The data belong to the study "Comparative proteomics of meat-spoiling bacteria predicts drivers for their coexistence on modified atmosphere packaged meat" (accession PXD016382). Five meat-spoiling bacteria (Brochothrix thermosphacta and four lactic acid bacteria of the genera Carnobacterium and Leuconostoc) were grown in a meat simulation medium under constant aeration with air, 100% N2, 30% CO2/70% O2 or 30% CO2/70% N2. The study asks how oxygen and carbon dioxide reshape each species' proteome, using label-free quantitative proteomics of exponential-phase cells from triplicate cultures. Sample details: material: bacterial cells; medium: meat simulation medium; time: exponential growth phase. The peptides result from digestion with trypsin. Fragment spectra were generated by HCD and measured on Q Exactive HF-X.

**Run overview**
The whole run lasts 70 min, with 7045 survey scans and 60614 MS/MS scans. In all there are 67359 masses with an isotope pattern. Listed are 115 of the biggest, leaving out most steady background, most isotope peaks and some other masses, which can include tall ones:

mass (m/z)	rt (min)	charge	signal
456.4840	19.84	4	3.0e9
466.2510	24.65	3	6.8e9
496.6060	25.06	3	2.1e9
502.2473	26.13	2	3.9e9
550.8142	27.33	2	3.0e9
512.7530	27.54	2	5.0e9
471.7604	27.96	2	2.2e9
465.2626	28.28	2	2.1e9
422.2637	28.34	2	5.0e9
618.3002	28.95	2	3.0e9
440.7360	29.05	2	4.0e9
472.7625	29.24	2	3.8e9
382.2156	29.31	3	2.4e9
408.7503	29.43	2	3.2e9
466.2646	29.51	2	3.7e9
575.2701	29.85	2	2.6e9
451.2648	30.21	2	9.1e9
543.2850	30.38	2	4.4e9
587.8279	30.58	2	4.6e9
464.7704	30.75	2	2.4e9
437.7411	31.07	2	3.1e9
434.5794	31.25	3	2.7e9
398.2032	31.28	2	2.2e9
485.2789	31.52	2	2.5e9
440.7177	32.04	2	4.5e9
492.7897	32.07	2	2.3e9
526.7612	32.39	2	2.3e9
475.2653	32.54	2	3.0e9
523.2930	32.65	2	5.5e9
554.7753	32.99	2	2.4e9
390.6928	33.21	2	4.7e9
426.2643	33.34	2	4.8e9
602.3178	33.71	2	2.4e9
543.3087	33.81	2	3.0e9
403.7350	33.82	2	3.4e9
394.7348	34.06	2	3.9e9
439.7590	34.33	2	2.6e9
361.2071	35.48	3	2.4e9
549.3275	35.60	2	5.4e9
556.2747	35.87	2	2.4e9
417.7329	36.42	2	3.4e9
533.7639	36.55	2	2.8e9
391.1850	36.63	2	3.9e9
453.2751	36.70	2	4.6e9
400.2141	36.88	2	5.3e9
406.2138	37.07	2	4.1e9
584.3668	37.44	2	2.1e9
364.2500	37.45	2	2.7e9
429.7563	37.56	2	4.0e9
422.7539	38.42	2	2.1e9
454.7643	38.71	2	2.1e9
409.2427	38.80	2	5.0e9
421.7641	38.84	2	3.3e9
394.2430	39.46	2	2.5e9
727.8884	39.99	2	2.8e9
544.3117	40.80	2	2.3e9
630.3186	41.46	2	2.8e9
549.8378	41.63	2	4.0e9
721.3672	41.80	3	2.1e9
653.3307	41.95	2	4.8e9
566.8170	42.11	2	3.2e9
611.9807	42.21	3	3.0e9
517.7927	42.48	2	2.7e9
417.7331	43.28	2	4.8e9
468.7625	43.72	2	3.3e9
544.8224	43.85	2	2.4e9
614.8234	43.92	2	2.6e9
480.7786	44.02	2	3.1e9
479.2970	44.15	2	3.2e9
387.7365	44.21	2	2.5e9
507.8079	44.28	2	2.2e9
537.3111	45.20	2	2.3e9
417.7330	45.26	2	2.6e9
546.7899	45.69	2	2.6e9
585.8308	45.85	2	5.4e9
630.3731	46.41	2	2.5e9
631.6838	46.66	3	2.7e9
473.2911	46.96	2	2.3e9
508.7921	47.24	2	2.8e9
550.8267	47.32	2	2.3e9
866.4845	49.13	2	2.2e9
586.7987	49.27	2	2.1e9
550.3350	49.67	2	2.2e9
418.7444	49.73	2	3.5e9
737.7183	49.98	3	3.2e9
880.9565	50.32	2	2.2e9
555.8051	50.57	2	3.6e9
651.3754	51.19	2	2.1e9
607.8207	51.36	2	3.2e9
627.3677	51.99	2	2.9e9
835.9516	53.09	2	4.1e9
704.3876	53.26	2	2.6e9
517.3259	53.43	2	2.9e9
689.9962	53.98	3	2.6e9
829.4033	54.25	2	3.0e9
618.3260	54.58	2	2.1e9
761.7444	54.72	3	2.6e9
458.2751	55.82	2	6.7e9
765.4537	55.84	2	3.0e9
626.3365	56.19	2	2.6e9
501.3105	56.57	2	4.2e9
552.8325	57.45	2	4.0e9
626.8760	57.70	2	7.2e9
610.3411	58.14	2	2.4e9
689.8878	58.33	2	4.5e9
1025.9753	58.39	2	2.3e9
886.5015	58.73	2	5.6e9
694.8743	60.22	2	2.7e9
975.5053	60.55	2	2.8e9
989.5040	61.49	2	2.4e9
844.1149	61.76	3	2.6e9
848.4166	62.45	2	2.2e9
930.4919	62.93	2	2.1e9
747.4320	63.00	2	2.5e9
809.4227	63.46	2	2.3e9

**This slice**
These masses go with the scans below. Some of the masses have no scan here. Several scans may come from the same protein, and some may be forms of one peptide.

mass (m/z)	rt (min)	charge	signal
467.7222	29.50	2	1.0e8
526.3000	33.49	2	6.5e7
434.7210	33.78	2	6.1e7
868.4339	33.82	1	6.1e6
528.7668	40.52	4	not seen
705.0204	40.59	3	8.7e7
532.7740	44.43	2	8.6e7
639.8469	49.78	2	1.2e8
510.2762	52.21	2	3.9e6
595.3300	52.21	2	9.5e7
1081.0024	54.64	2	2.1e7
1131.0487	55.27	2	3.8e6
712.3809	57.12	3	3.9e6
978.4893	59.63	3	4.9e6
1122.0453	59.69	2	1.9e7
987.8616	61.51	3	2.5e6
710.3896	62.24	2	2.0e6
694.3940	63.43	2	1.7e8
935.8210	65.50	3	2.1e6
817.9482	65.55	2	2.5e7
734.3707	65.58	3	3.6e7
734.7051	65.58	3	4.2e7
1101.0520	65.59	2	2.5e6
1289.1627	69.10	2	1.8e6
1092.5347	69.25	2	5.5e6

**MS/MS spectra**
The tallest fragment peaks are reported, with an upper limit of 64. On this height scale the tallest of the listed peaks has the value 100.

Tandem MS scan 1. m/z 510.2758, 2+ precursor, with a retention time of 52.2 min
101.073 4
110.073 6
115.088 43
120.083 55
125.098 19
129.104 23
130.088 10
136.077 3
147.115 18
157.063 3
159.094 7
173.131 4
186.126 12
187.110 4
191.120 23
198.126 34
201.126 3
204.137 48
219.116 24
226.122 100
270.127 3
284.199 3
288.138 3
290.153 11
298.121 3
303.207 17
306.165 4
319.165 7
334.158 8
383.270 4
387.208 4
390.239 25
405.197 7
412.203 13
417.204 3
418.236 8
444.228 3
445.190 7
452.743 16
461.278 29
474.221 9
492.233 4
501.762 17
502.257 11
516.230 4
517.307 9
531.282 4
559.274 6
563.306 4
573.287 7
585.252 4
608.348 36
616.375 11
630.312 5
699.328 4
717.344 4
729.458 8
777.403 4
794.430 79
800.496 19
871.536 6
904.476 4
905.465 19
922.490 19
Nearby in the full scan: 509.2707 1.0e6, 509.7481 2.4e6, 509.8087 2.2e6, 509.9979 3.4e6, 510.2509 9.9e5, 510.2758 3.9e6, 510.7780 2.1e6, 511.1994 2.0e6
Ranked matches: {"PQWFASVGK": "almost certain, 99%"}
Source protein: Isoleucine--tRNA ligase (ileS, A0ABP2B3B0)
Fragment annotation: 226.122 -> b2; 794.430 -> y7; 120.083 -> Imm-F; 204.137 -> y2; 608.348 -> y6; 198.126 -> a2; 461.278 -> y5; 390.239 -> y4; 219.116 -> int. FA; 129.104 -> y1-H2O; 191.120 -> int. FA-CO; 922.490 -> y8; 905.465 -> y8-NH3; 147.115 -> y1; 501.762 -> prec-NH3 2+; 303.207 -> y3; 452.743 -> y8-H2O 2+; 412.203 -> b3; 186.126 -> y2-H2O; 130.088 -> y1-NH3; 334.158 -> int. WF; 159.094 -> Imm-W; 405.197 -> int. WFA; 559.274 -> b4; 630.312 -> b5; 492.233 -> int. WFAS; 306.165 -> int. WF-CO; 717.344 -> b6; 187.110 -> y2-NH3; 101.073 -> Imm-Q; 777.403 -> y7-NH3; 699.328 -> b6-H2O; 904.476 -> y8-H2O; 531.282 -> a4

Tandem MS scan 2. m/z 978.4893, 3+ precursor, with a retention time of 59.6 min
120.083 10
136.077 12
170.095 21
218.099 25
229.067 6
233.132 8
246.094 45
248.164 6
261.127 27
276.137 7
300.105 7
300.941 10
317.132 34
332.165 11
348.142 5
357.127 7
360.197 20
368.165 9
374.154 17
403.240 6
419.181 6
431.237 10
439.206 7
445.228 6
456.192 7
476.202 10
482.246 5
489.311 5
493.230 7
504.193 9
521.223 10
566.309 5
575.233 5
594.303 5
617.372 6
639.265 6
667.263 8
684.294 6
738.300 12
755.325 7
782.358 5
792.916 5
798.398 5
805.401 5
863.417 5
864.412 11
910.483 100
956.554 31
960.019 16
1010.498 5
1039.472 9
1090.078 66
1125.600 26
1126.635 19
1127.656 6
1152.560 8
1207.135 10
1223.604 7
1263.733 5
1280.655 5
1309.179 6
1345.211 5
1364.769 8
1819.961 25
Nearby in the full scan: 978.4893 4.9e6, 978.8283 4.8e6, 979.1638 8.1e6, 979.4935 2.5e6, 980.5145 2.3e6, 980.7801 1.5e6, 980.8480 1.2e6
Ranked matches: {"NMAGFYAPYVPGWDTHGLPIEQQLTK": "highly likely, 90%"}
Source protein: Isoleucine--tRNA ligase (ileS, A0ABP2B3B0)
Fragment annotation: 910.483 -> y16 2+; 1090.078 -> y19 2+; 246.094 -> b2; 317.132 -> b3; 956.554 -> y8; 261.127 -> int. PY; 1125.600 -> y20 2+; 1819.961 -> y16; 218.099 -> a2; 360.197 -> int. PYV; 374.154 -> b4; 960.019 -> y17 2+; 136.077 -> Imm-Y; 738.300 -> b7-NH3; 332.165 -> int. YAP; 1207.135 -> y21 2+; 521.223 -> b5; 431.237 -> int. APYV; 120.083 -> Imm-F; 504.193 -> b5-NH3; 368.165 -> int. GFY; 233.132 -> int. PY-CO; 667.263 -> b6-NH3; 1364.769 -> y12; 456.192 -> int. PGWD; 493.230 -> a5; 276.137 -> int. AGF; 439.206 -> int. AGFY; 357.127 -> b4-NH3; 300.105 -> b3-NH3; 755.325 -> b7; 617.372 -> y5; 1309.179 -> y23 2+; 248.164 -> y2; 229.067 -> b2-NH3; 684.294 -> b6; 1263.733 -> y11; 489.311 -> y4; 1280.655 -> y22 2+

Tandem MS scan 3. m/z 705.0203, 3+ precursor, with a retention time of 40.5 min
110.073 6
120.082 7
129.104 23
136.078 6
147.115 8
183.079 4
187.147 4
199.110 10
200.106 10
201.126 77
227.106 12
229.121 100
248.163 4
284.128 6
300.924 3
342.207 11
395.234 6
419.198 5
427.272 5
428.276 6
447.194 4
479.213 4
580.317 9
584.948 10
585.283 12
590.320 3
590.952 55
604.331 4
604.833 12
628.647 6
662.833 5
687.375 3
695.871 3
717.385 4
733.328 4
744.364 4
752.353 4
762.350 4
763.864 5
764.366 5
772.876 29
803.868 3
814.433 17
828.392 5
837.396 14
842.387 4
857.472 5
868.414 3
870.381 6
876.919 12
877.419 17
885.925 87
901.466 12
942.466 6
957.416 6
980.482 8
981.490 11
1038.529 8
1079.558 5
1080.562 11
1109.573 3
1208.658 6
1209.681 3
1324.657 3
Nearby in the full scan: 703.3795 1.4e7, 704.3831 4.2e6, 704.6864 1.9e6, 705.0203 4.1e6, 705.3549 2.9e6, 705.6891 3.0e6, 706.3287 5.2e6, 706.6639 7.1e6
Ranked matches: {"DLLPEGYTNAHSPHGQFTK picked at isotope +1": "almost certain, 99%"}
Source protein: Isoleucine--tRNA ligase (ileS, A0ABP2B3B0)
Fragment annotation: 229.121 -> b2; 885.925 -> y16 2+; 201.126 -> a2; 590.952 -> y16 3+; 772.876 -> y14 2+; 129.104 -> y1-H2O; 877.419 -> y16-NH3 2+; 814.433 -> y7; 837.396 -> y15 2+; 227.106 -> int. PE; 901.466 -> y8; 876.919 -> y16-H2O 2+; 342.207 -> b3; 199.110 -> int. PE-CO; 580.317 -> y5; 147.115 -> y1; 1038.529 -> y9; 120.082 -> Imm-F; 942.466 -> y17 2+; 628.647 -> y17 3+; 136.078 -> Imm-Y; 395.234 -> y3; 110.073 -> Imm-H; 284.128 -> int. PEG; 764.366 -> y14-NH3 2+; 828.392 -> y15-H2O 2+; 662.833 -> y12 2+; 763.864 -> y14-H2O 2+; 248.163 -> y2; 744.364 -> y13 2+; 447.194 -> int. PEGY; 1109.573 -> y10; 1324.657 -> y12

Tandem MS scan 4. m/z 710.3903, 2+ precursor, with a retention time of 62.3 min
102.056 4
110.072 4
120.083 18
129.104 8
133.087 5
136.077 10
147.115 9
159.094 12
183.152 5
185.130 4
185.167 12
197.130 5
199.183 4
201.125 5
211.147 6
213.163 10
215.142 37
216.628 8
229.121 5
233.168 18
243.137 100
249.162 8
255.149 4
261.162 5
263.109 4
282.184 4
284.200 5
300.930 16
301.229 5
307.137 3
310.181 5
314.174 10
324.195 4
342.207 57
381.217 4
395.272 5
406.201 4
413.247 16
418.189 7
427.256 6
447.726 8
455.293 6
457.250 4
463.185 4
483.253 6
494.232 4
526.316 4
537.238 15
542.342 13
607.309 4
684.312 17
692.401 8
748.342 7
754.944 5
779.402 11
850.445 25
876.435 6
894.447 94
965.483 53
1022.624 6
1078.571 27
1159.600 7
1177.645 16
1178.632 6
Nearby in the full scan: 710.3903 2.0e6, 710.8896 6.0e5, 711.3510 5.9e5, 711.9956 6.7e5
Ranked matches: {"LEVIAPLFGW[+31.9898]DK": "highly likely, 85%"}
Source protein: Isoleucine--tRNA ligase (ileS, A0ABP2B3B0)
Fragment annotation: 243.137 -> b2; 894.447 -> y7; 342.207 -> b3; 965.483 -> y8; 215.142 -> a2; 1078.571 -> y9; 120.083 -> Imm-F; 233.168 -> int. LF-CO; 684.312 -> y5; 413.247 -> int. EVIA; 1177.645 -> y10; 537.238 -> y4; 185.167 -> int. VI-CO; 159.094 -> Imm-W; 213.163 -> int. VI; 147.115 -> y1; 447.726 -> y7 2+; 129.104 -> y1-H2O; 748.342 -> int. PLFGW[+31.9898]D; 211.147 -> int. PL; 876.435 -> y7-H2O; 455.293 -> b4; 201.125 -> int. EV-CO; 284.200 -> int. VIA; 395.272 -> int. IAPL; 229.121 -> int. EV; 183.152 -> int. PL-CO; 261.162 -> int. LF; 102.056 -> Imm-E; 324.195 -> b3-H2O; 185.130 -> int. IA; 282.184 -> int. IAP; 463.185 -> y3-NH3

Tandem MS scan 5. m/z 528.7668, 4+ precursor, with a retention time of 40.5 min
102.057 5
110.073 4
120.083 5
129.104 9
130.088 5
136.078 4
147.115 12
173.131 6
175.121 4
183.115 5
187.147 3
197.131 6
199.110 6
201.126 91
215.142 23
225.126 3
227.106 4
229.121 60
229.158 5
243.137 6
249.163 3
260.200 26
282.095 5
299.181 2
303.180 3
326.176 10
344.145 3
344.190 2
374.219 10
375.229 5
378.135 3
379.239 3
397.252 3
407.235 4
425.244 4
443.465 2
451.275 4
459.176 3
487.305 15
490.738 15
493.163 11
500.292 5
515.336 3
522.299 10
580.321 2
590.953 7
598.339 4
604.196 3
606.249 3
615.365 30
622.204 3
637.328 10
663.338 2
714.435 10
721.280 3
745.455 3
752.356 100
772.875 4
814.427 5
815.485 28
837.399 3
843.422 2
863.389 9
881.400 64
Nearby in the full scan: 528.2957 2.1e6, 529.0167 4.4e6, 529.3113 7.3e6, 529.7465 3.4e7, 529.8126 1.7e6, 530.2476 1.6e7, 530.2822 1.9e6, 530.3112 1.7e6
Ranked matches: {"DLLPEGYTNAHSPHGQFTK": "highly likely, 90%"}
Source protein: Isoleucine--tRNA ligase (ileS, A0ABP2B3B0)
Fragment annotation: 201.126 -> a2; 229.121 -> b2; 147.115 -> y1; 129.104 -> y1-H2O; 590.953 -> y16 3+; 102.057 -> Imm-E; 130.088 -> y1-NH3; 814.427 -> y7; 120.083 -> Imm-F; 772.875 -> y14 2+; 136.078 -> Imm-Y; 110.073 -> Imm-H; 837.399 -> y15 2+; 580.321 -> y5; 443.465 -> y16 4+

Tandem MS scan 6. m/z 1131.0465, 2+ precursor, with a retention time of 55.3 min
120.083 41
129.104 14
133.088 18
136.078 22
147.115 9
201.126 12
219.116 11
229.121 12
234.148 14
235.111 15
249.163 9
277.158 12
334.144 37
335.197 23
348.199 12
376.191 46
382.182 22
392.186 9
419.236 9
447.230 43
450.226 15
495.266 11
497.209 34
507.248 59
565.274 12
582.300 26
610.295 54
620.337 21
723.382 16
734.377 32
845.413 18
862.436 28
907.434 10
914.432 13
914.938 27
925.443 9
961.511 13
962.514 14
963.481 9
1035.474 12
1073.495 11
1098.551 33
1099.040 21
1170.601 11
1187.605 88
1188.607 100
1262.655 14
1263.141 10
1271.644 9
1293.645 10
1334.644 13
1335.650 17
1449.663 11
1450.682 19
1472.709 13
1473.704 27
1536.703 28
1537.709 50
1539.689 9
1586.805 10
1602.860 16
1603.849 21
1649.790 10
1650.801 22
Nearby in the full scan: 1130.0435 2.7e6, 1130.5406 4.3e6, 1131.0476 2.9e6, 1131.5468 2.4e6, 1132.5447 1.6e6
Ranked matches: {"LDFAYLSDM[+15.9949]PEVQNLGDTSK picked at isotope +2": "almost certain, 99%"}
Source protein: a variant or close relative of Isoleucine--tRNA ligase (ileS, A0ABP2B3B0)
Fragment annotation: 1188.607 -> y11 M+1; 1187.605 -> y11; 507.248 -> y5; 610.295 -> b5; 1537.709 -> y14 M+1; 376.191 -> b3; 447.230 -> b4; 120.083 -> Imm-F; 334.144 -> int. DFA; 497.209 -> int. DFAY; 734.377 -> y7; 862.436 -> y8; 1536.703 -> y14; 1473.704 -> y14-CH4SO M+1; 582.300 -> a5; 335.197 -> y3; 382.182 -> int. FAY; 1650.801 -> y15 M+1; 136.078 -> Imm-Y; 620.337 -> y6; 845.413 -> y8-NH3; 1335.650 -> y12 M+1; 723.382 -> b6; 235.111 -> int. AY; 450.226 -> y4; 234.148 -> y2; 129.104 -> y1-H2O; 962.514 -> y9 M+1; 1334.644 -> y12; 961.511 -> y9; 1472.709 -> y14-CH4SO; 229.121 -> b2; 277.158 -> int. YL; 348.199 -> a3; 201.126 -> a2; 1449.663 -> y13; 1073.495 -> y19 2+; 219.116 -> int. FA; 495.266 -> int. FAYL; 1649.790 -> y15; 907.434 -> b8-H2O; 419.236 -> a4; 925.443 -> b8; 249.163 -> int. YL-CO; 147.115 -> y1

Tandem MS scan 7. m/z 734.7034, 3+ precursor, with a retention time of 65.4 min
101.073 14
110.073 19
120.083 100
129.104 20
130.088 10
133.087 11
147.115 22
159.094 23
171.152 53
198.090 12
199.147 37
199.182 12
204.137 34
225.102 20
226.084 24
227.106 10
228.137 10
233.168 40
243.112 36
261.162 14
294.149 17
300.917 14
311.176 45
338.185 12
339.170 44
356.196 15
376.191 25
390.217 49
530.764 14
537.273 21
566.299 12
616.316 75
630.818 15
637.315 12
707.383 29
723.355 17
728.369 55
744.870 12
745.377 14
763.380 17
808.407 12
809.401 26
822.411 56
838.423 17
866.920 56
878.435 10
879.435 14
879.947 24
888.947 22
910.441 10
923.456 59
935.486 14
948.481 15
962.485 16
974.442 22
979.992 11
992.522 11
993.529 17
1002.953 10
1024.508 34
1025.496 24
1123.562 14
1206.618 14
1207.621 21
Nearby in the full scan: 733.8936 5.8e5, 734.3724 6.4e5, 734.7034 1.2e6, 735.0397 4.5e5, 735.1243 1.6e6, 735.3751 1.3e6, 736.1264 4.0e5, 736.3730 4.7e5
Ranked matches: {"QNILDELDHVNFFPEWGK picked at isotope +1": "almost certain, 99%"}
Source protein: Isoleucine--tRNA ligase (ileS, A0ABP2B3B0)
Fragment annotation: 120.083 -> Imm-F; 616.316 -> y5; 923.456 -> y15 2+; 866.920 -> y14 2+; 728.369 -> prec-H2O 3+; 390.217 -> y3; 339.170 -> b3-NH3; 243.112 -> b2; 204.137 -> y2; 1024.508 -> y8; 809.401 -> y13 2+; 226.084 -> b2-NH3; 159.094 -> Imm-W; 147.115 -> y1; 225.102 -> b2-H2O; 129.104 -> y1-H2O; 110.073 -> Imm-H; 763.380 -> y6; 630.818 -> y10 2+; 356.196 -> b3; 745.377 -> y6-H2O; 530.764 -> b9-H2O 2+; 1123.562 -> y9; 101.073 -> a1; 338.185 -> b3-H2O; 744.870 -> y12 2+; 566.299 -> b5-H2O; 637.315 -> b11-H2O 2+; 808.407 -> b7-H2O; 979.992 -> y16 2+; 227.106 -> int. PE; 130.088 -> y1-NH3; 228.137 -> int. NI; 910.441 -> y7

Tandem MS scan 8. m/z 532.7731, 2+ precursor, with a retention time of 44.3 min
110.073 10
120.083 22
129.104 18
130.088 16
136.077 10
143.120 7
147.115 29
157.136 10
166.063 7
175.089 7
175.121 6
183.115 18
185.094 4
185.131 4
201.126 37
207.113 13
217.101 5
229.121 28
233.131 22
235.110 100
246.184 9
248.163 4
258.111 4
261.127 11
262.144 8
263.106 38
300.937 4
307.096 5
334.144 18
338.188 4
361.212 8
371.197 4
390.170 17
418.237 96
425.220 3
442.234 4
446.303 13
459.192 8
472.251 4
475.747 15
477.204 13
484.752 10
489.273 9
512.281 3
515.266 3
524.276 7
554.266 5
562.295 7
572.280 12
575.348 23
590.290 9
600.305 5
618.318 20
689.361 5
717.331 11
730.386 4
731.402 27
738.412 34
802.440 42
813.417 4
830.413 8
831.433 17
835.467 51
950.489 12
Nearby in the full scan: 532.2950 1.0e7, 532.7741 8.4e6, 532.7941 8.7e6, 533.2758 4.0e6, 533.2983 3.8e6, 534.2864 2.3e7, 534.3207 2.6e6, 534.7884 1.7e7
Ranked matches: {"DFALEQVDK": "almost certain, 99%"}
Source protein: Isoleucine--tRNA ligase (ileS, A0ABP2B3B0)
Fragment annotation: 235.110 -> a2; 802.440 -> y7; 263.106 -> b2; 147.115 -> y1; 731.402 -> y6; 120.083 -> Imm-F; 618.318 -> y5; 129.104 -> y1-H2O; 334.144 -> b3; 130.088 -> y1-NH3; 489.273 -> y4; 361.212 -> y3; 262.144 -> y2; 600.305 -> y5-H2O; 442.234 -> int. ALEQ; 371.197 -> int. LEQ
Probable second peptide in the scan: IDPYESIVK [z=2] - 229.121 -> b2; 246.184 -> y2; 446.303 -> y4; 575.348 -> y5; 738.412 -> y6; 835.467 -> y7; 950.489 -> y8

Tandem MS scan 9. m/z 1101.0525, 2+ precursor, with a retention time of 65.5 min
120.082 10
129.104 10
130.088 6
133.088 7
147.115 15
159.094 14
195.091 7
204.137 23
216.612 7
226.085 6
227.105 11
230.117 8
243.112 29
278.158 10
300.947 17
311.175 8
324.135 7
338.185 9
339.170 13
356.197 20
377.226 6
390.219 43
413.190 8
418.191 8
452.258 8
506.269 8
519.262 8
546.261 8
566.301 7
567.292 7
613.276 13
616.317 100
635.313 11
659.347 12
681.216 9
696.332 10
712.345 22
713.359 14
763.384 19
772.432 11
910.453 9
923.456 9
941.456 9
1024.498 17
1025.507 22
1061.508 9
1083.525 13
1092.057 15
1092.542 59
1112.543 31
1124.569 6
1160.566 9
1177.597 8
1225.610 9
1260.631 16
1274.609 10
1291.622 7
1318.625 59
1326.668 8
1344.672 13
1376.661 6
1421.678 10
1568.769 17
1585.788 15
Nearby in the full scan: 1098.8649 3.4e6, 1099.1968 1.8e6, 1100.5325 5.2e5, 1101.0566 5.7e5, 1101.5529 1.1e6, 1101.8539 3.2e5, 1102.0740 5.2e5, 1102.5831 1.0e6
Ranked matches: {"QNILDELDHVNFFPEWGK": "almost certain, 99%"}
Source protein: Isoleucine--tRNA ligase (ileS, A0ABP2B3B0)
Fragment annotation: 616.317 -> y5; 1092.542 -> prec-NH3 2+; 390.219 -> y3; 243.112 -> b2; 204.137 -> y2; 1025.507 -> y8 M+1; 356.197 -> b3; 763.384 -> y6; 1024.498 -> y8; 1568.769 -> b13-NH3; 1260.631 -> y10; 147.115 -> y1; 1585.788 -> b13; 1092.057 -> prec-H2O 2+; 159.094 -> Imm-W; 713.359 -> b6; 339.170 -> b3-NH3; 227.105 -> int. PE; 1421.678 -> b12-NH3; 129.104 -> y1-H2O; 120.082 -> Imm-F; 1274.609 -> b11-NH3; 696.332 -> b6-NH3; 1061.508 -> b9-NH3; 923.456 -> y15 2+; 338.185 -> b3-H2O; 1160.566 -> b10-NH3; 941.456 -> b8; 910.453 -> y7; 452.258 -> b4-NH3; 413.190 -> int. PEW; 1177.597 -> b10; 519.262 -> y4; 566.301 -> b5-H2O; 1291.622 -> b11; 567.292 -> b5-NH3; 226.085 -> b2-NH3; 130.088 -> y1-NH3

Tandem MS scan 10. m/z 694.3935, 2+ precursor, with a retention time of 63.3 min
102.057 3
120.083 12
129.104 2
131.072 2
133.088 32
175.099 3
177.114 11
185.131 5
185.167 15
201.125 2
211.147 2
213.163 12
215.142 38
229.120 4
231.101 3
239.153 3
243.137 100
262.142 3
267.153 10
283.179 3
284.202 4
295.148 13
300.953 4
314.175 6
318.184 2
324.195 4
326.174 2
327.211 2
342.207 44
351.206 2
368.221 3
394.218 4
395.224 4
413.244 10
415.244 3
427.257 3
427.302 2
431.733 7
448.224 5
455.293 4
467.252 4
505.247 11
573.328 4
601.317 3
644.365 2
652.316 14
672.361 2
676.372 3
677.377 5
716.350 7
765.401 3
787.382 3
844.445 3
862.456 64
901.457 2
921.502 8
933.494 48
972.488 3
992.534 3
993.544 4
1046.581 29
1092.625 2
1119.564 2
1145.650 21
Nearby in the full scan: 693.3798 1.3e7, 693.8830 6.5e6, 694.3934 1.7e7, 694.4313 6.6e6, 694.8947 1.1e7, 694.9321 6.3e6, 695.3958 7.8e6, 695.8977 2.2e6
Relative to scan 4, this peptide measures about 31.99 Da lighter. The peaks in common include that scan's b2, b3 and b4. Shifted by that mass, divided by the ion's charge: scan 4's y4 to 505.247, y5 to 652.316, y7 to 862.456, y7 2+ to 431.733, y8 to 933.494.
Ranked matches: {"LEVIAPLFGWDK": "almost certain, 99%"}
Source protein: Isoleucine--tRNA ligase (ileS, A0ABP2B3B0)
Fragment annotation: 243.137 -> b2; 862.456 -> y7; 933.494 -> y8; 342.207 -> b3; 215.142 -> a2; 1046.581 -> y9; 1145.650 -> y10; 185.167 -> int. VI-CO; 652.316 -> y5; 213.163 -> int. VI; 120.083 -> Imm-F; 505.247 -> y4; 413.244 -> int. EVIA; 431.733 -> y7 2+; 716.350 -> int. PLFGWD; 185.131 -> int. IA; 448.224 -> y3; 324.195 -> b3-H2O; 229.120 -> int. EV; 284.202 -> int. VIA; 455.293 -> b4; 573.328 -> y10 2+; 467.252 -> y8 2+; 601.317 -> int. PLFGW; 765.401 -> y6; 262.142 -> y2; 102.057 -> Imm-E; 844.445 -> y7-H2O; 211.147 -> int. PL; 318.184 -> int. LFG; 201.125 -> int. EV-CO; 129.104 -> y1-H2O

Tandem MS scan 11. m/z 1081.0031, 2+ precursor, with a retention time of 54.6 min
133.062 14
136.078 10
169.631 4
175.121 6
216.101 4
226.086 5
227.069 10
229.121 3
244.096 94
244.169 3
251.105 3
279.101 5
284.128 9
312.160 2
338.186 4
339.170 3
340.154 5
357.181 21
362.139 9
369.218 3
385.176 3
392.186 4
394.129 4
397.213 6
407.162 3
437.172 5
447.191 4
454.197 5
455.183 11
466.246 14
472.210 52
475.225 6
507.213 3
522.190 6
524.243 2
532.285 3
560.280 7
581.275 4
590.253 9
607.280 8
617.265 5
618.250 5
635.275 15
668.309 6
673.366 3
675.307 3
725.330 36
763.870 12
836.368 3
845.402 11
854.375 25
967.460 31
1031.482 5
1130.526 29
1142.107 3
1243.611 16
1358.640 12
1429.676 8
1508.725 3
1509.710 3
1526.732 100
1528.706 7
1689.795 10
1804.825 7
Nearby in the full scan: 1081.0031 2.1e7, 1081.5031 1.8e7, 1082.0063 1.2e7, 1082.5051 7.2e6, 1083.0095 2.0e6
Ranked matches: {"DQLDYPADLYLEGSDQYR": "almost certain, 99%"}
Source protein: Isoleucine--tRNA ligase (ileS, A0ABP2B3B0)
Fragment annotation: 1526.732 -> y13; 244.096 -> b2; 472.210 -> b4; 725.330 -> y6; 967.460 -> y8; 1130.526 -> y9; 854.375 -> y7; 357.181 -> b3; 1243.611 -> y10; 635.275 -> b5; 466.246 -> y3; 1358.640 -> y11; 763.870 -> y13 2+; 455.183 -> b4-NH3; 845.402 -> y14 2+; 136.078 -> Imm-Y; 227.069 -> b2-NH3; 1689.795 -> y14; 284.128 -> int. PAD; 1429.676 -> y12; 607.280 -> a5; 560.280 -> int. PADLY; 1804.825 -> y15; 175.121 -> y1; 668.309 -> y5; 397.213 -> int. PADL; 226.086 -> b2-H2O; 617.265 -> b5-H2O; 1031.482 -> b9; 618.250 -> b5-NH3; 279.101 -> int. DY; 340.154 -> b3-NH3; 454.197 -> b4-H2O; 581.275 -> y4; 338.186 -> y2; 392.186 -> int. LDY; 216.101 -> a2; 447.191 -> int. DYPA; 251.105 -> int. DY-CO; 673.366 -> int. PADLYL; 339.170 -> b3-H2O; 836.368 -> y7-H2O; 407.162 -> int. DQY; 1508.725 -> y13-H2O; 229.121 -> int. LD; 1509.710 -> y13-NH3

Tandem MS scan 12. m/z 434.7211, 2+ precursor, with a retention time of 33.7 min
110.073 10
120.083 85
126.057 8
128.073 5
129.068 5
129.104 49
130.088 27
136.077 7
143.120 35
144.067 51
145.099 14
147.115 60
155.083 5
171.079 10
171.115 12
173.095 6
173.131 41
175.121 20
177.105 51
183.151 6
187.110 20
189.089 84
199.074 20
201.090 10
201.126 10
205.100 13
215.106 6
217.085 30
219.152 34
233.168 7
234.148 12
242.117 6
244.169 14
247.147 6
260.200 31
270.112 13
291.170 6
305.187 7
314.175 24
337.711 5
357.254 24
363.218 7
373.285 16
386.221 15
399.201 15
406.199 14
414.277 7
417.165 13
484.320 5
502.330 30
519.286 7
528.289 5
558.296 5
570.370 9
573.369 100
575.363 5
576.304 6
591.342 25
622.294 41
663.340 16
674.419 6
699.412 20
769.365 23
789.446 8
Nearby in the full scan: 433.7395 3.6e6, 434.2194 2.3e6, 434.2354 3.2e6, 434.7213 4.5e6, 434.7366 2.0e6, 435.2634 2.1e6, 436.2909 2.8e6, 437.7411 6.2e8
Ranked matches: {"VFGEMASK": "almost certain, 98%"}
Source protein: Isoleucine--tRNA ligase (ileS, A0ABP2B3B0)
Fragment annotation: 120.083 -> Imm-F; 147.115 -> y1; 129.104 -> y1-H2O; 622.294 -> y6; 219.152 -> a2; 130.088 -> y1-NH3; 769.365 -> y7; 234.148 -> y2; 305.187 -> y3; 247.147 -> b2

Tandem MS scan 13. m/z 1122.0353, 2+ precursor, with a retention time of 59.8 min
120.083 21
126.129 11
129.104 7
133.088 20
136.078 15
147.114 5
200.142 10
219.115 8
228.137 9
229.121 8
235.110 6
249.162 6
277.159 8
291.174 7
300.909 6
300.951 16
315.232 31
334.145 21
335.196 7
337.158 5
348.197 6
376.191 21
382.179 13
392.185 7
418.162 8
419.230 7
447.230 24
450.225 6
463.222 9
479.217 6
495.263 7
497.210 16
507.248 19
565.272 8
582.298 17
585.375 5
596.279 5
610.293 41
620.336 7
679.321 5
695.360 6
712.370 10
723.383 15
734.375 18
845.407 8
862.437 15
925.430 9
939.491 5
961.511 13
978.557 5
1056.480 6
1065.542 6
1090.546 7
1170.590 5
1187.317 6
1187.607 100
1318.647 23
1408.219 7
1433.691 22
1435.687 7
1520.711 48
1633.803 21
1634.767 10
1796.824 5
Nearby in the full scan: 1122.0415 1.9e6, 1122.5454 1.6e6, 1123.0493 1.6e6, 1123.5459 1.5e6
Ranked matches: {"LDFAYLSDMPEVQNLGDTSK": "highly likely, 90%"}
Source protein: a variant or close relative of Isoleucine--tRNA ligase (ileS, A0ABP2B3B0)
Fragment annotation: 1187.607 -> y11; 1520.711 -> y14; 610.293 -> b5; 447.230 -> b4; 1318.647 -> y12; 1433.691 -> y13; 334.145 -> int. DFA; 376.191 -> b3; 1633.803 -> y15; 120.083 -> Imm-F; 507.248 -> y5; 734.375 -> y7; 582.298 -> a5; 497.210 -> int. DFAY; 723.383 -> b6; 862.437 -> y8; 136.078 -> Imm-Y; 961.511 -> y9; 382.179 -> int. FAY; 200.142 -> int. VQ-CO; 228.137 -> int. VQ; 925.430 -> b8; 277.159 -> int. YL; 229.121 -> b2; 219.115 -> int. FA; 845.407 -> y8-NH3; 419.230 -> a4; 129.104 -> y1-H2O; 335.196 -> y3; 1090.546 -> y10; 620.336 -> y6; 495.263 -> int. FAYL; 235.110 -> int. AY; 450.225 -> y4; 1056.480 -> b9; 348.197 -> a3; 249.162 -> int. YL-CO; 479.217 -> int. YLSD; 147.114 -> y1; 1170.590 -> y11-NH3

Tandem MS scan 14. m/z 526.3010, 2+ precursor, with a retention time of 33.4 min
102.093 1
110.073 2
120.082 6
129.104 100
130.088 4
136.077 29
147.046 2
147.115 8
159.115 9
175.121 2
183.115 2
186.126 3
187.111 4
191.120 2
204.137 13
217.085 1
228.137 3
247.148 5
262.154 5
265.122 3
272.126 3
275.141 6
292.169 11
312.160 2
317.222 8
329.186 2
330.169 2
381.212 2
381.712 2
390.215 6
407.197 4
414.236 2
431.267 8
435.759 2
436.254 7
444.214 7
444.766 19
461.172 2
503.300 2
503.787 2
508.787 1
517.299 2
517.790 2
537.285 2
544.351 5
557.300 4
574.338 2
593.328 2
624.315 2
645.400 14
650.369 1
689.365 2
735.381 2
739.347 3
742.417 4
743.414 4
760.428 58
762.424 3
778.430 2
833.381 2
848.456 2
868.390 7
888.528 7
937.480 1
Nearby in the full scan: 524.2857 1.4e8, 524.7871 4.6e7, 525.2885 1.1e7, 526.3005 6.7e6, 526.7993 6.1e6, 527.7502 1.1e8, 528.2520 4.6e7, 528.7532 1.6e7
Ranked matches: {"YKDTLNLGK": "almost certain, 99%"}
Source protein: Isoleucine--tRNA ligase (ileS, A0ABP2B3B0)
Fragment annotation: 129.104 -> y1-H2O; 760.428 -> y7; 136.077 -> Imm-Y; 444.766 -> y8 2+; 645.400 -> y6; 204.137 -> y2; 292.169 -> b2; 317.222 -> y3; 147.115 -> y1; 431.267 -> y4; 444.214 -> int. DTLN; 888.528 -> y8; 436.254 -> y8-NH3 2+; 275.141 -> b2-NH3; 544.351 -> y5; 407.197 -> b3; 130.088 -> y1-NH3; 187.111 -> y2-NH3; 742.417 -> y7-H2O; 228.137 -> int. LN; 186.126 -> y2-H2O; 312.160 -> int. DTL-H2O; 414.236 -> y4-NH3; 517.790 -> prec-NH3 2+; 848.456 -> b7; 735.381 -> b6; 435.759 -> y8-H2O 2+; 517.299 -> prec-H2O 2+; 329.186 -> int. TLN; 330.169 -> int. DTL; 217.085 -> int. DT

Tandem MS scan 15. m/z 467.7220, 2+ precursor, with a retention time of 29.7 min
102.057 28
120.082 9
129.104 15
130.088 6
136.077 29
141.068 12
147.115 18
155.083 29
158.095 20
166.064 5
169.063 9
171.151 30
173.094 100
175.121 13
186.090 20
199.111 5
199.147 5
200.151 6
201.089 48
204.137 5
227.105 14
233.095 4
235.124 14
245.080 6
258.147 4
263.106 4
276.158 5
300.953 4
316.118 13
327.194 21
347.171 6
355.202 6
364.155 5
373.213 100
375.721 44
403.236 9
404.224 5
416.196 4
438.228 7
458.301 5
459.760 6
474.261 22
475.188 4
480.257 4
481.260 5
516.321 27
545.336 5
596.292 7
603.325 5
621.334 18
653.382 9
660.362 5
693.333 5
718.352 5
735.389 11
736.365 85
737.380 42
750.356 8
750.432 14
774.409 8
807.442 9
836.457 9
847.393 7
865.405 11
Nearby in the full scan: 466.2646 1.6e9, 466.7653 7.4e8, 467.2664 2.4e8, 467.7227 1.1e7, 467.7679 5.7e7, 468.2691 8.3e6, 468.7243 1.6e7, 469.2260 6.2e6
Ranked matches: unassigned

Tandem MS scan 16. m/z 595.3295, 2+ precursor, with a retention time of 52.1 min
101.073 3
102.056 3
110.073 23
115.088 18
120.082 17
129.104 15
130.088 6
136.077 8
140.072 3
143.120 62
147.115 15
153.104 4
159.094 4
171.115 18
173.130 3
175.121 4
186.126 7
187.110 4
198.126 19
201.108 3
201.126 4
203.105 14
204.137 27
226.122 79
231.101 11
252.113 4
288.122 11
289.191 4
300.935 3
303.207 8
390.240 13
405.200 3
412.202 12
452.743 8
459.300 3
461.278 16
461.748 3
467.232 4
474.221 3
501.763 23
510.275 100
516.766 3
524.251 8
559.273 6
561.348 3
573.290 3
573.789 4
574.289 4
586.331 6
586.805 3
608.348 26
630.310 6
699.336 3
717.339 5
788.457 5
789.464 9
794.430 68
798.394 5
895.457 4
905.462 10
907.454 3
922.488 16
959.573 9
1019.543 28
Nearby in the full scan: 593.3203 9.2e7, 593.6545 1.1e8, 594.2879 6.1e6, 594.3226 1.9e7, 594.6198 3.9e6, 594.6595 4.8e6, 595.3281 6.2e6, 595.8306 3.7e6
Against scan 1, the neutral mass is about 170.11 Da heavier. The two peak together, so the shorter may have broken off the longer in the ion source. The peaks in common include that scan's y1, y2, y3, y4, y5, y6, y7 and y8.
Ranked matches: {"AVPQWFASVGK": "almost certain, 99%"}
Source protein: Isoleucine--tRNA ligase (ileS, A0ABP2B3B0)
Fragment annotation: 510.275 -> y9 2+; 226.122 -> int. PQ; 794.430 -> y7; 143.120 -> a2; 1019.543 -> y9; 204.137 -> y2; 608.348 -> y6; 501.763 -> y9-NH3 2+; 198.126 -> int. PQ-CO; 171.115 -> b2; 120.082 -> Imm-F; 922.488 -> y8; 461.278 -> y5; 129.104 -> y1-H2O; 147.115 -> y1; 390.240 -> y4; 412.202 -> int. PQW; 905.462 -> y8-NH3; 452.743 -> y8-H2O 2+; 303.207 -> y3; 186.126 -> y2-H2O; 630.310 -> int. PQWFA; 130.088 -> y1-NH3; 559.273 -> int. PQWF; 153.104 -> b2-H2O; 187.110 -> y2-NH3; 159.094 -> Imm-W; 101.073 -> Imm-Q; 405.200 -> int. WFA; 461.748 -> y8 2+

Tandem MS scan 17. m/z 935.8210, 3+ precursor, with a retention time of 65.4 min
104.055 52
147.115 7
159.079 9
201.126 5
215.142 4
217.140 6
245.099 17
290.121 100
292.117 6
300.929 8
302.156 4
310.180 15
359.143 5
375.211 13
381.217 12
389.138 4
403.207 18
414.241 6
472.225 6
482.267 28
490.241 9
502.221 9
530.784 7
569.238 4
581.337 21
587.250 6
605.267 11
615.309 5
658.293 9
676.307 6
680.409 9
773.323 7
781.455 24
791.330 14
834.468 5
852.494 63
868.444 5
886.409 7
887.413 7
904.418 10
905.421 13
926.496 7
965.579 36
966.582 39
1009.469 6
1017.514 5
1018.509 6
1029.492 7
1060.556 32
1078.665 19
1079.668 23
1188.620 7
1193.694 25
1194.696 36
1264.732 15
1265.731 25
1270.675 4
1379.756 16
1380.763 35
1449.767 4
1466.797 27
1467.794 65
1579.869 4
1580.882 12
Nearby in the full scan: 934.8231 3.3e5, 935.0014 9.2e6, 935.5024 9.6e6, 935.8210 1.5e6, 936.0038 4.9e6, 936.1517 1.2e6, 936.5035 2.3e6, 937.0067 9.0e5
Ranked matches: {"LGIMADWQNPYITLQPEFEAAQLR picked at isotope +1": "less likely, 30%"}
Source protein: Isoleucine--tRNA ligase (ileS, A0ABP2B3B0), if the peptide is right
Fragment annotation: 104.055 -> Imm-M; 1060.556 -> y9; 530.784 -> y9 2+; 1029.492 -> b9; 1188.620 -> y10

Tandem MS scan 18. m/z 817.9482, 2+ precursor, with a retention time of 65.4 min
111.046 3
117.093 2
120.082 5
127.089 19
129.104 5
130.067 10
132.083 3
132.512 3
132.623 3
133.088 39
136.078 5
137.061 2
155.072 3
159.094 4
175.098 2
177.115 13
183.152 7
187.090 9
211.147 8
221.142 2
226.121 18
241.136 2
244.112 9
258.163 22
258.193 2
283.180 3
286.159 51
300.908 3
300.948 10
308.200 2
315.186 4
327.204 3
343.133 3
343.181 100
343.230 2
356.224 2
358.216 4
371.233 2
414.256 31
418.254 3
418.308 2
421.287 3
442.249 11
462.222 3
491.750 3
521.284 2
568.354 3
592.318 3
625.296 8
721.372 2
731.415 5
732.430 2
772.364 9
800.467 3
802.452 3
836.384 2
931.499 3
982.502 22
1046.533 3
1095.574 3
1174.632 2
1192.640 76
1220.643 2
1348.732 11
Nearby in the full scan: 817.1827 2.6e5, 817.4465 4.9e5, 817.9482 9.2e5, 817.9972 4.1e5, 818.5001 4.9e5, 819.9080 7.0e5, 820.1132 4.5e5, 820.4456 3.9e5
Ranked matches: {"VWGVPLPIFYAEDK picked at isotope +1": "almost certain, 99%"}
Source protein: Isoleucine--tRNA ligase (ileS, A0ABP2B3B0)
Fragment annotation: 343.181 -> b3; 1192.640 -> y10; 286.159 -> b2; 414.256 -> a4; 258.163 -> a2; 982.502 -> y8; 1348.732 -> y12; 442.249 -> b4; 244.112 -> int. WG; 772.364 -> y6; 211.147 -> int. PL; 625.296 -> y5; 183.152 -> int. PL-CO; 129.104 -> y1-H2O; 136.078 -> Imm-Y; 120.082 -> Imm-F; 358.216 -> int. PIF; 159.094 -> Imm-W; 315.186 -> a3; 462.222 -> y4; 491.750 -> y8 2+; 568.354 -> int. PLPIF; 592.318 -> int. PIFYA; 421.287 -> int. PLPI; 1095.574 -> y9; 1174.632 -> y10-H2O; 308.200 -> int. PLP; 521.284 -> int. PIFY

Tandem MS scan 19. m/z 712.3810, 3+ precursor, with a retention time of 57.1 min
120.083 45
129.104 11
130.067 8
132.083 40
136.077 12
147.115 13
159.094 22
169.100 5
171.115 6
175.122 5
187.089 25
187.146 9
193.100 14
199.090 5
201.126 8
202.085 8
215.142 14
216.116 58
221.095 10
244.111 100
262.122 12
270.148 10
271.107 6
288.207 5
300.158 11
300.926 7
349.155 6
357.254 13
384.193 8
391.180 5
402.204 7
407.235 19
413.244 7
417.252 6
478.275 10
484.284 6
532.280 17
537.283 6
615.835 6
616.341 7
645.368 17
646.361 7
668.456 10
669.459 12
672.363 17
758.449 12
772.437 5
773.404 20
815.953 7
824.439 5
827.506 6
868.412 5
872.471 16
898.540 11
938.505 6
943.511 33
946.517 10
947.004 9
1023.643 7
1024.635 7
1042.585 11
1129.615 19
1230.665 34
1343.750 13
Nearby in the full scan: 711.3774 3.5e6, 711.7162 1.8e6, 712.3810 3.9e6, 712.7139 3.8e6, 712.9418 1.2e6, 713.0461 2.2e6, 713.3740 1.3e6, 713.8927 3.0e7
Ranked matches: {"GWFNSSLITSVAVTGHAPYK": "almost certain, 99%"}
Source protein: Isoleucine--tRNA ligase (ileS, A0ABP2B3B0)
Fragment annotation: 244.111 -> b2; 216.116 -> a2; 120.083 -> Imm-F; 1230.665 -> y12; 943.511 -> y9; 159.094 -> Imm-W; 773.404 -> y7; 407.235 -> y3; 1129.615 -> y11; 872.471 -> y8; 215.142 -> int. IT; 147.115 -> y1; 1343.750 -> y13; 262.122 -> int. FN; 136.077 -> Imm-Y; 1042.585 -> y10; 129.104 -> y1-H2O; 478.275 -> y4; 946.517 -> y18 2+; 187.146 -> int. IT-CO; 202.085 -> int. NS; 201.126 -> int. SL; 616.341 -> y12 2+ M+1; 402.204 -> int. NSSL; 815.953 -> y16 2+; 615.835 -> y12 2+; 171.115 -> int. VA; 349.155 -> int. FNS; 169.100 -> int. AP; 391.180 -> b3; 772.437 -> y15 2+

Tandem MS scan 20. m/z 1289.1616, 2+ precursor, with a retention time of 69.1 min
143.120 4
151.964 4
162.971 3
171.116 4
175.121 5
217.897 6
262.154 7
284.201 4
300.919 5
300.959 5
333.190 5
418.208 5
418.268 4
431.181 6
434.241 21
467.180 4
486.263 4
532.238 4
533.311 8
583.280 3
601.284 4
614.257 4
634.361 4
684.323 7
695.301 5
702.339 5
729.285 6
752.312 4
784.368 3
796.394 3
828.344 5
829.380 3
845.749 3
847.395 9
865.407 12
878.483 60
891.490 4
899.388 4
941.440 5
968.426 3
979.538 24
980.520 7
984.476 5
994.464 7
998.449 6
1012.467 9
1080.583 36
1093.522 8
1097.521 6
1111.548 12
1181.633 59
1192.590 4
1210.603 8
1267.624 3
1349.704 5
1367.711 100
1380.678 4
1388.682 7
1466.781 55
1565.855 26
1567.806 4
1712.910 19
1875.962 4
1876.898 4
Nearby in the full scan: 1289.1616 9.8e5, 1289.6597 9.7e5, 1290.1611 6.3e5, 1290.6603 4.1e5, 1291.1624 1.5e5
Ranked matches: {"GILDSDTYFVVWTTTPFTVTASR": "almost certain, 99%"}
Source protein: Isoleucine--tRNA ligase (ileS, A0ABP2B3B0)
Fragment annotation: 1367.711 -> y12; 878.483 -> y8; 1181.633 -> y11; 1466.781 -> y13; 1080.583 -> y10; 1565.855 -> y14; 979.538 -> y9; 434.241 -> y4; 1712.910 -> y15; 865.407 -> b8; 1111.548 -> b10; 1012.467 -> b9; 847.395 -> b8-H2O; 1093.522 -> b10-H2O; 533.311 -> y5; 1210.603 -> b11; 994.464 -> b9-H2O; 262.154 -> y2; 684.323 -> b7-H2O; 431.181 -> int. LDSD; 984.476 -> a9; 175.121 -> y1; 702.339 -> b7; 1349.704 -> y12-H2O; 333.190 -> y3; 143.120 -> a2; 601.284 -> b6; 284.201 -> b3; 486.263 -> b5; 467.180 -> int. SDTY; 171.116 -> b2; 634.361 -> y6; 583.280 -> b6-H2O

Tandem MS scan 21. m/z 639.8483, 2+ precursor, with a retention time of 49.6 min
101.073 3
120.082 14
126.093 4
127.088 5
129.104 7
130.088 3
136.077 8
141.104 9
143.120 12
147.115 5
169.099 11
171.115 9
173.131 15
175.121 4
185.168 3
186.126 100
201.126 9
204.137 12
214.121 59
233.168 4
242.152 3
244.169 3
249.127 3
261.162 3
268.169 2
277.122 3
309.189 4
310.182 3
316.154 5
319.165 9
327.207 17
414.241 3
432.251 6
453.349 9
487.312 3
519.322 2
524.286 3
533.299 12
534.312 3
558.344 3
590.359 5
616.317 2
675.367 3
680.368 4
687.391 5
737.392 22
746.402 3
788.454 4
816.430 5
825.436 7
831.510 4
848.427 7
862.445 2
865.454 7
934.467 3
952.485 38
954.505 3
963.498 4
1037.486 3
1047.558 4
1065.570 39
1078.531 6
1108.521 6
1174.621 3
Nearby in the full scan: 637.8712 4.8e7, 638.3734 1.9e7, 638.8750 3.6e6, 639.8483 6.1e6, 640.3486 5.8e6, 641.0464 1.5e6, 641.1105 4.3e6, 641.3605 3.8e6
Ranked matches: {"NVLSQGFTLDGK": "almost certain, 99%"}
Source protein: Isoleucine--tRNA ligase (ileS, A0ABP2B3B0)
Fragment annotation: 186.126 -> a2; 214.121 -> b2; 1065.570 -> y10; 952.485 -> y9; 737.392 -> y7; 327.207 -> b3; 173.131 -> int. LS-CO; 120.082 -> Imm-F; 204.137 -> y2; 533.299 -> y5; 319.165 -> y3; 201.126 -> int. LS; 848.427 -> y8-NH3; 129.104 -> y1-H2O; 865.454 -> y8; 432.251 -> y4; 147.115 -> y1; 680.368 -> y6; 1047.558 -> y10-H2O; 101.073 -> Imm-Q; 310.182 -> b3-NH3; 249.127 -> int. FT; 130.088 -> y1-NH3; 524.286 -> b5-H2O; 414.241 -> b4; 934.467 -> y9-H2O

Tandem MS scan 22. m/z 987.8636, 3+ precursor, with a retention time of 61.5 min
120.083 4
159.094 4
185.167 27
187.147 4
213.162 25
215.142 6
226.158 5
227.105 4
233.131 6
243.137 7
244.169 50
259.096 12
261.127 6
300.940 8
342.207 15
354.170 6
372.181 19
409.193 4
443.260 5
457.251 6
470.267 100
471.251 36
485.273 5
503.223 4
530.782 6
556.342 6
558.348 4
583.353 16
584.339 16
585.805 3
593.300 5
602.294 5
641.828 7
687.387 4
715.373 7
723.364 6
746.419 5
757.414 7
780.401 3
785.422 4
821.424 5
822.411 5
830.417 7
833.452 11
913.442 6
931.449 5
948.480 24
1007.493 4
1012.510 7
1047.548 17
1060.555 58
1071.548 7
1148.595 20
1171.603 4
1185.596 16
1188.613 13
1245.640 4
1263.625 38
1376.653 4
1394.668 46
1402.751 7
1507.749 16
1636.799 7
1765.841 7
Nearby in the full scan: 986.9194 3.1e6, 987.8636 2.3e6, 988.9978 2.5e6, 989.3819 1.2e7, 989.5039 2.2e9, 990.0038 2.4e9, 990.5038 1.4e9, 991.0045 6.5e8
Ranked matches: {"RLGIMADWQNPYITLQPEFEAAQLR picked at isotope +1": "highly likely, 90%"}
Source protein: Isoleucine--tRNA ligase (ileS, A0ABP2B3B0)
Fragment annotation: 1060.555 -> y9; 1185.596 -> b10; 1188.613 -> y10; 1402.751 -> y12; 1071.548 -> b9; 757.414 -> b7; 641.828 -> b11 2+; 723.364 -> b12 2+; 530.782 -> y9 2+; 593.300 -> b10 2+; 821.424 -> b14-H2O 2+; 558.348 -> y5; 687.387 -> y6; 1171.603 -> y10-NH3; 159.094 -> Imm-W; 120.083 -> Imm-F; 503.223 -> int. PEFE; 585.805 -> y10-H2O 2+

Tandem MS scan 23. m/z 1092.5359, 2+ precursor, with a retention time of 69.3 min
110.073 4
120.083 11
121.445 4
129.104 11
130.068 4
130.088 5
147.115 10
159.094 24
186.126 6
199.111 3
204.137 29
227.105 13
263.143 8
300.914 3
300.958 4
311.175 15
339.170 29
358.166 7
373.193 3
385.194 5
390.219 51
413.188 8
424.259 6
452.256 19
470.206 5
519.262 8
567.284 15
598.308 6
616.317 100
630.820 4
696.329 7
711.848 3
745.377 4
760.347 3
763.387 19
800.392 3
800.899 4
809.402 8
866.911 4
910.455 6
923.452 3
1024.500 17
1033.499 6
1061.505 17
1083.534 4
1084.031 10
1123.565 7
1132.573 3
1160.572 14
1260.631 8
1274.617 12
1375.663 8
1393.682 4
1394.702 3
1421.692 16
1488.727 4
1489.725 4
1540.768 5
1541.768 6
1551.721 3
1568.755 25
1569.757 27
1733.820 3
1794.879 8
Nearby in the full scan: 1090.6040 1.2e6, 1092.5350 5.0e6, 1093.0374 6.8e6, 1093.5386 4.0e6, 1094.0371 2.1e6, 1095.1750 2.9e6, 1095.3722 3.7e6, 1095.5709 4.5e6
Against scan 9, this peptide measures about 17.03 Da lighter. The peaks in common include that scan's y3, y4, y5, y6, y7, y8, y10 and y15 2+. Moved by the same mass: that scan's b3 to 339.170, b6 to 696.329, b10 to 1160.572, b11 to 1274.617, b13 to 1568.755.
Ranked matches: {"[-17.0265]-QNILDELDHVNFFPEWGK": "almost certain, 99%"}
Source protein: Isoleucine--tRNA ligase (ileS, A0ABP2B3B0)
Fragment annotation: 616.317 -> y5; 390.219 -> y3; 339.170 -> b3; 204.137 -> y2; 1569.757 -> b13 M+1; 1568.755 -> b13; 159.094 -> Imm-W; 763.387 -> y6; 452.256 -> b4; 1024.500 -> y8; 1061.505 -> b9; 1421.692 -> b12; 311.175 -> a3; 567.284 -> b5; 1160.572 -> b10; 227.105 -> int. PE; 1274.617 -> b11; 129.104 -> y1-H2O; 120.083 -> Imm-F; 1084.031 -> prec-NH3 2+; 147.115 -> y1; 1260.631 -> y10; 413.188 -> int. PEW; 519.262 -> y4; 1375.663 -> y11; 696.329 -> b6; 1123.565 -> y9; 358.166 -> int. LDE; 910.455 -> y7; 424.259 -> a4; 1541.768 -> a13 M+1; 598.308 -> y5-H2O; 186.126 -> y2-H2O; 1540.768 -> a13; 470.206 -> int. PEWG; 130.088 -> y1-NH3; 800.899 -> y13-H2O 2+ M+1; 1083.534 -> prec-H2O 2+; 630.820 -> y10 2+; 866.911 -> y14 2+; 745.377 -> y6-H2O; 110.073 -> Imm-H; 923.452 -> y15 2+; 199.111 -> int. PE-CO; 800.392 -> y13-H2O 2+; 373.193 -> y3-NH3; 1132.573 -> a10; 1551.721 -> b13-NH3

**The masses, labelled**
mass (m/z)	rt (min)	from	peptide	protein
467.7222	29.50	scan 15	unlabelled	-
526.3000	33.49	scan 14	YKDTLNLGK	ileS
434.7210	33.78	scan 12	VFGEMASK	ileS
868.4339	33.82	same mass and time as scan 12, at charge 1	VFGEMASK	ileS
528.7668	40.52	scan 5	DLLPEGYTNAHSPHGQFTK	ileS
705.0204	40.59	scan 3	DLLPEGYTNAHSPHGQFTK picked at isotope +1	ileS
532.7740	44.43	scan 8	DFALEQVDK	ileS
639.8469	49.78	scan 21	NVLSQGFTLDGK	ileS
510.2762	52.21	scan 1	PQWFASVGK	ileS
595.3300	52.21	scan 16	AVPQWFASVGK	ileS
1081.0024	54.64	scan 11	DQLDYPADLYLEGSDQYR	ileS
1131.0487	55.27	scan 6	LDFAYLSDM[+15.9949]PEVQNLGDTSK picked at isotope +2	a variant or close relative of ileS
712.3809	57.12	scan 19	GWFNSSLITSVAVTGHAPYK	ileS
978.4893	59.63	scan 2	NMAGFYAPYVPGWDTHGLPIEQQLTK	ileS
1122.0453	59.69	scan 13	LDFAYLSDMPEVQNLGDTSK	a variant or close relative of ileS
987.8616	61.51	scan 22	RLGIMADWQNPYITLQPEFEAAQLR picked at isotope +1	ileS
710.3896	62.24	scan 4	LEVIAPLFGW[+31.9898]DK	ileS
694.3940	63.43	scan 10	LEVIAPLFGWDK	ileS
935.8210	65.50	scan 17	LGIMADWQNPYITLQPEFEAAQLR picked at isotope +1 (only a guess)	ileS, if the peptide is right
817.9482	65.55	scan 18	VWGVPLPIFYAEDK picked at isotope +1	ileS
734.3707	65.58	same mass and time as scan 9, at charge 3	QNILDELDHVNFFPEWGK	ileS
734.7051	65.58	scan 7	QNILDELDHVNFFPEWGK picked at isotope +1	ileS
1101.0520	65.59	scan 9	QNILDELDHVNFFPEWGK	ileS
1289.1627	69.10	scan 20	GILDSDTYFVVWTTTPFTVTASR	ileS
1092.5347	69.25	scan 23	[-17.0265]-QNILDELDHVNFFPEWGK	ileS

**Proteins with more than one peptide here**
- Scans 1, 2, 3, 4, 5, 6, 7, 8, 9, 10, 11, 12, 13, 14, 16, 18, 19, 20, 21, 22 and 23: 16 peptides of Isoleucine--tRNA ligase (ileS, A0ABP2B3B0) or of its close relatives. Scan 17 may belong here too.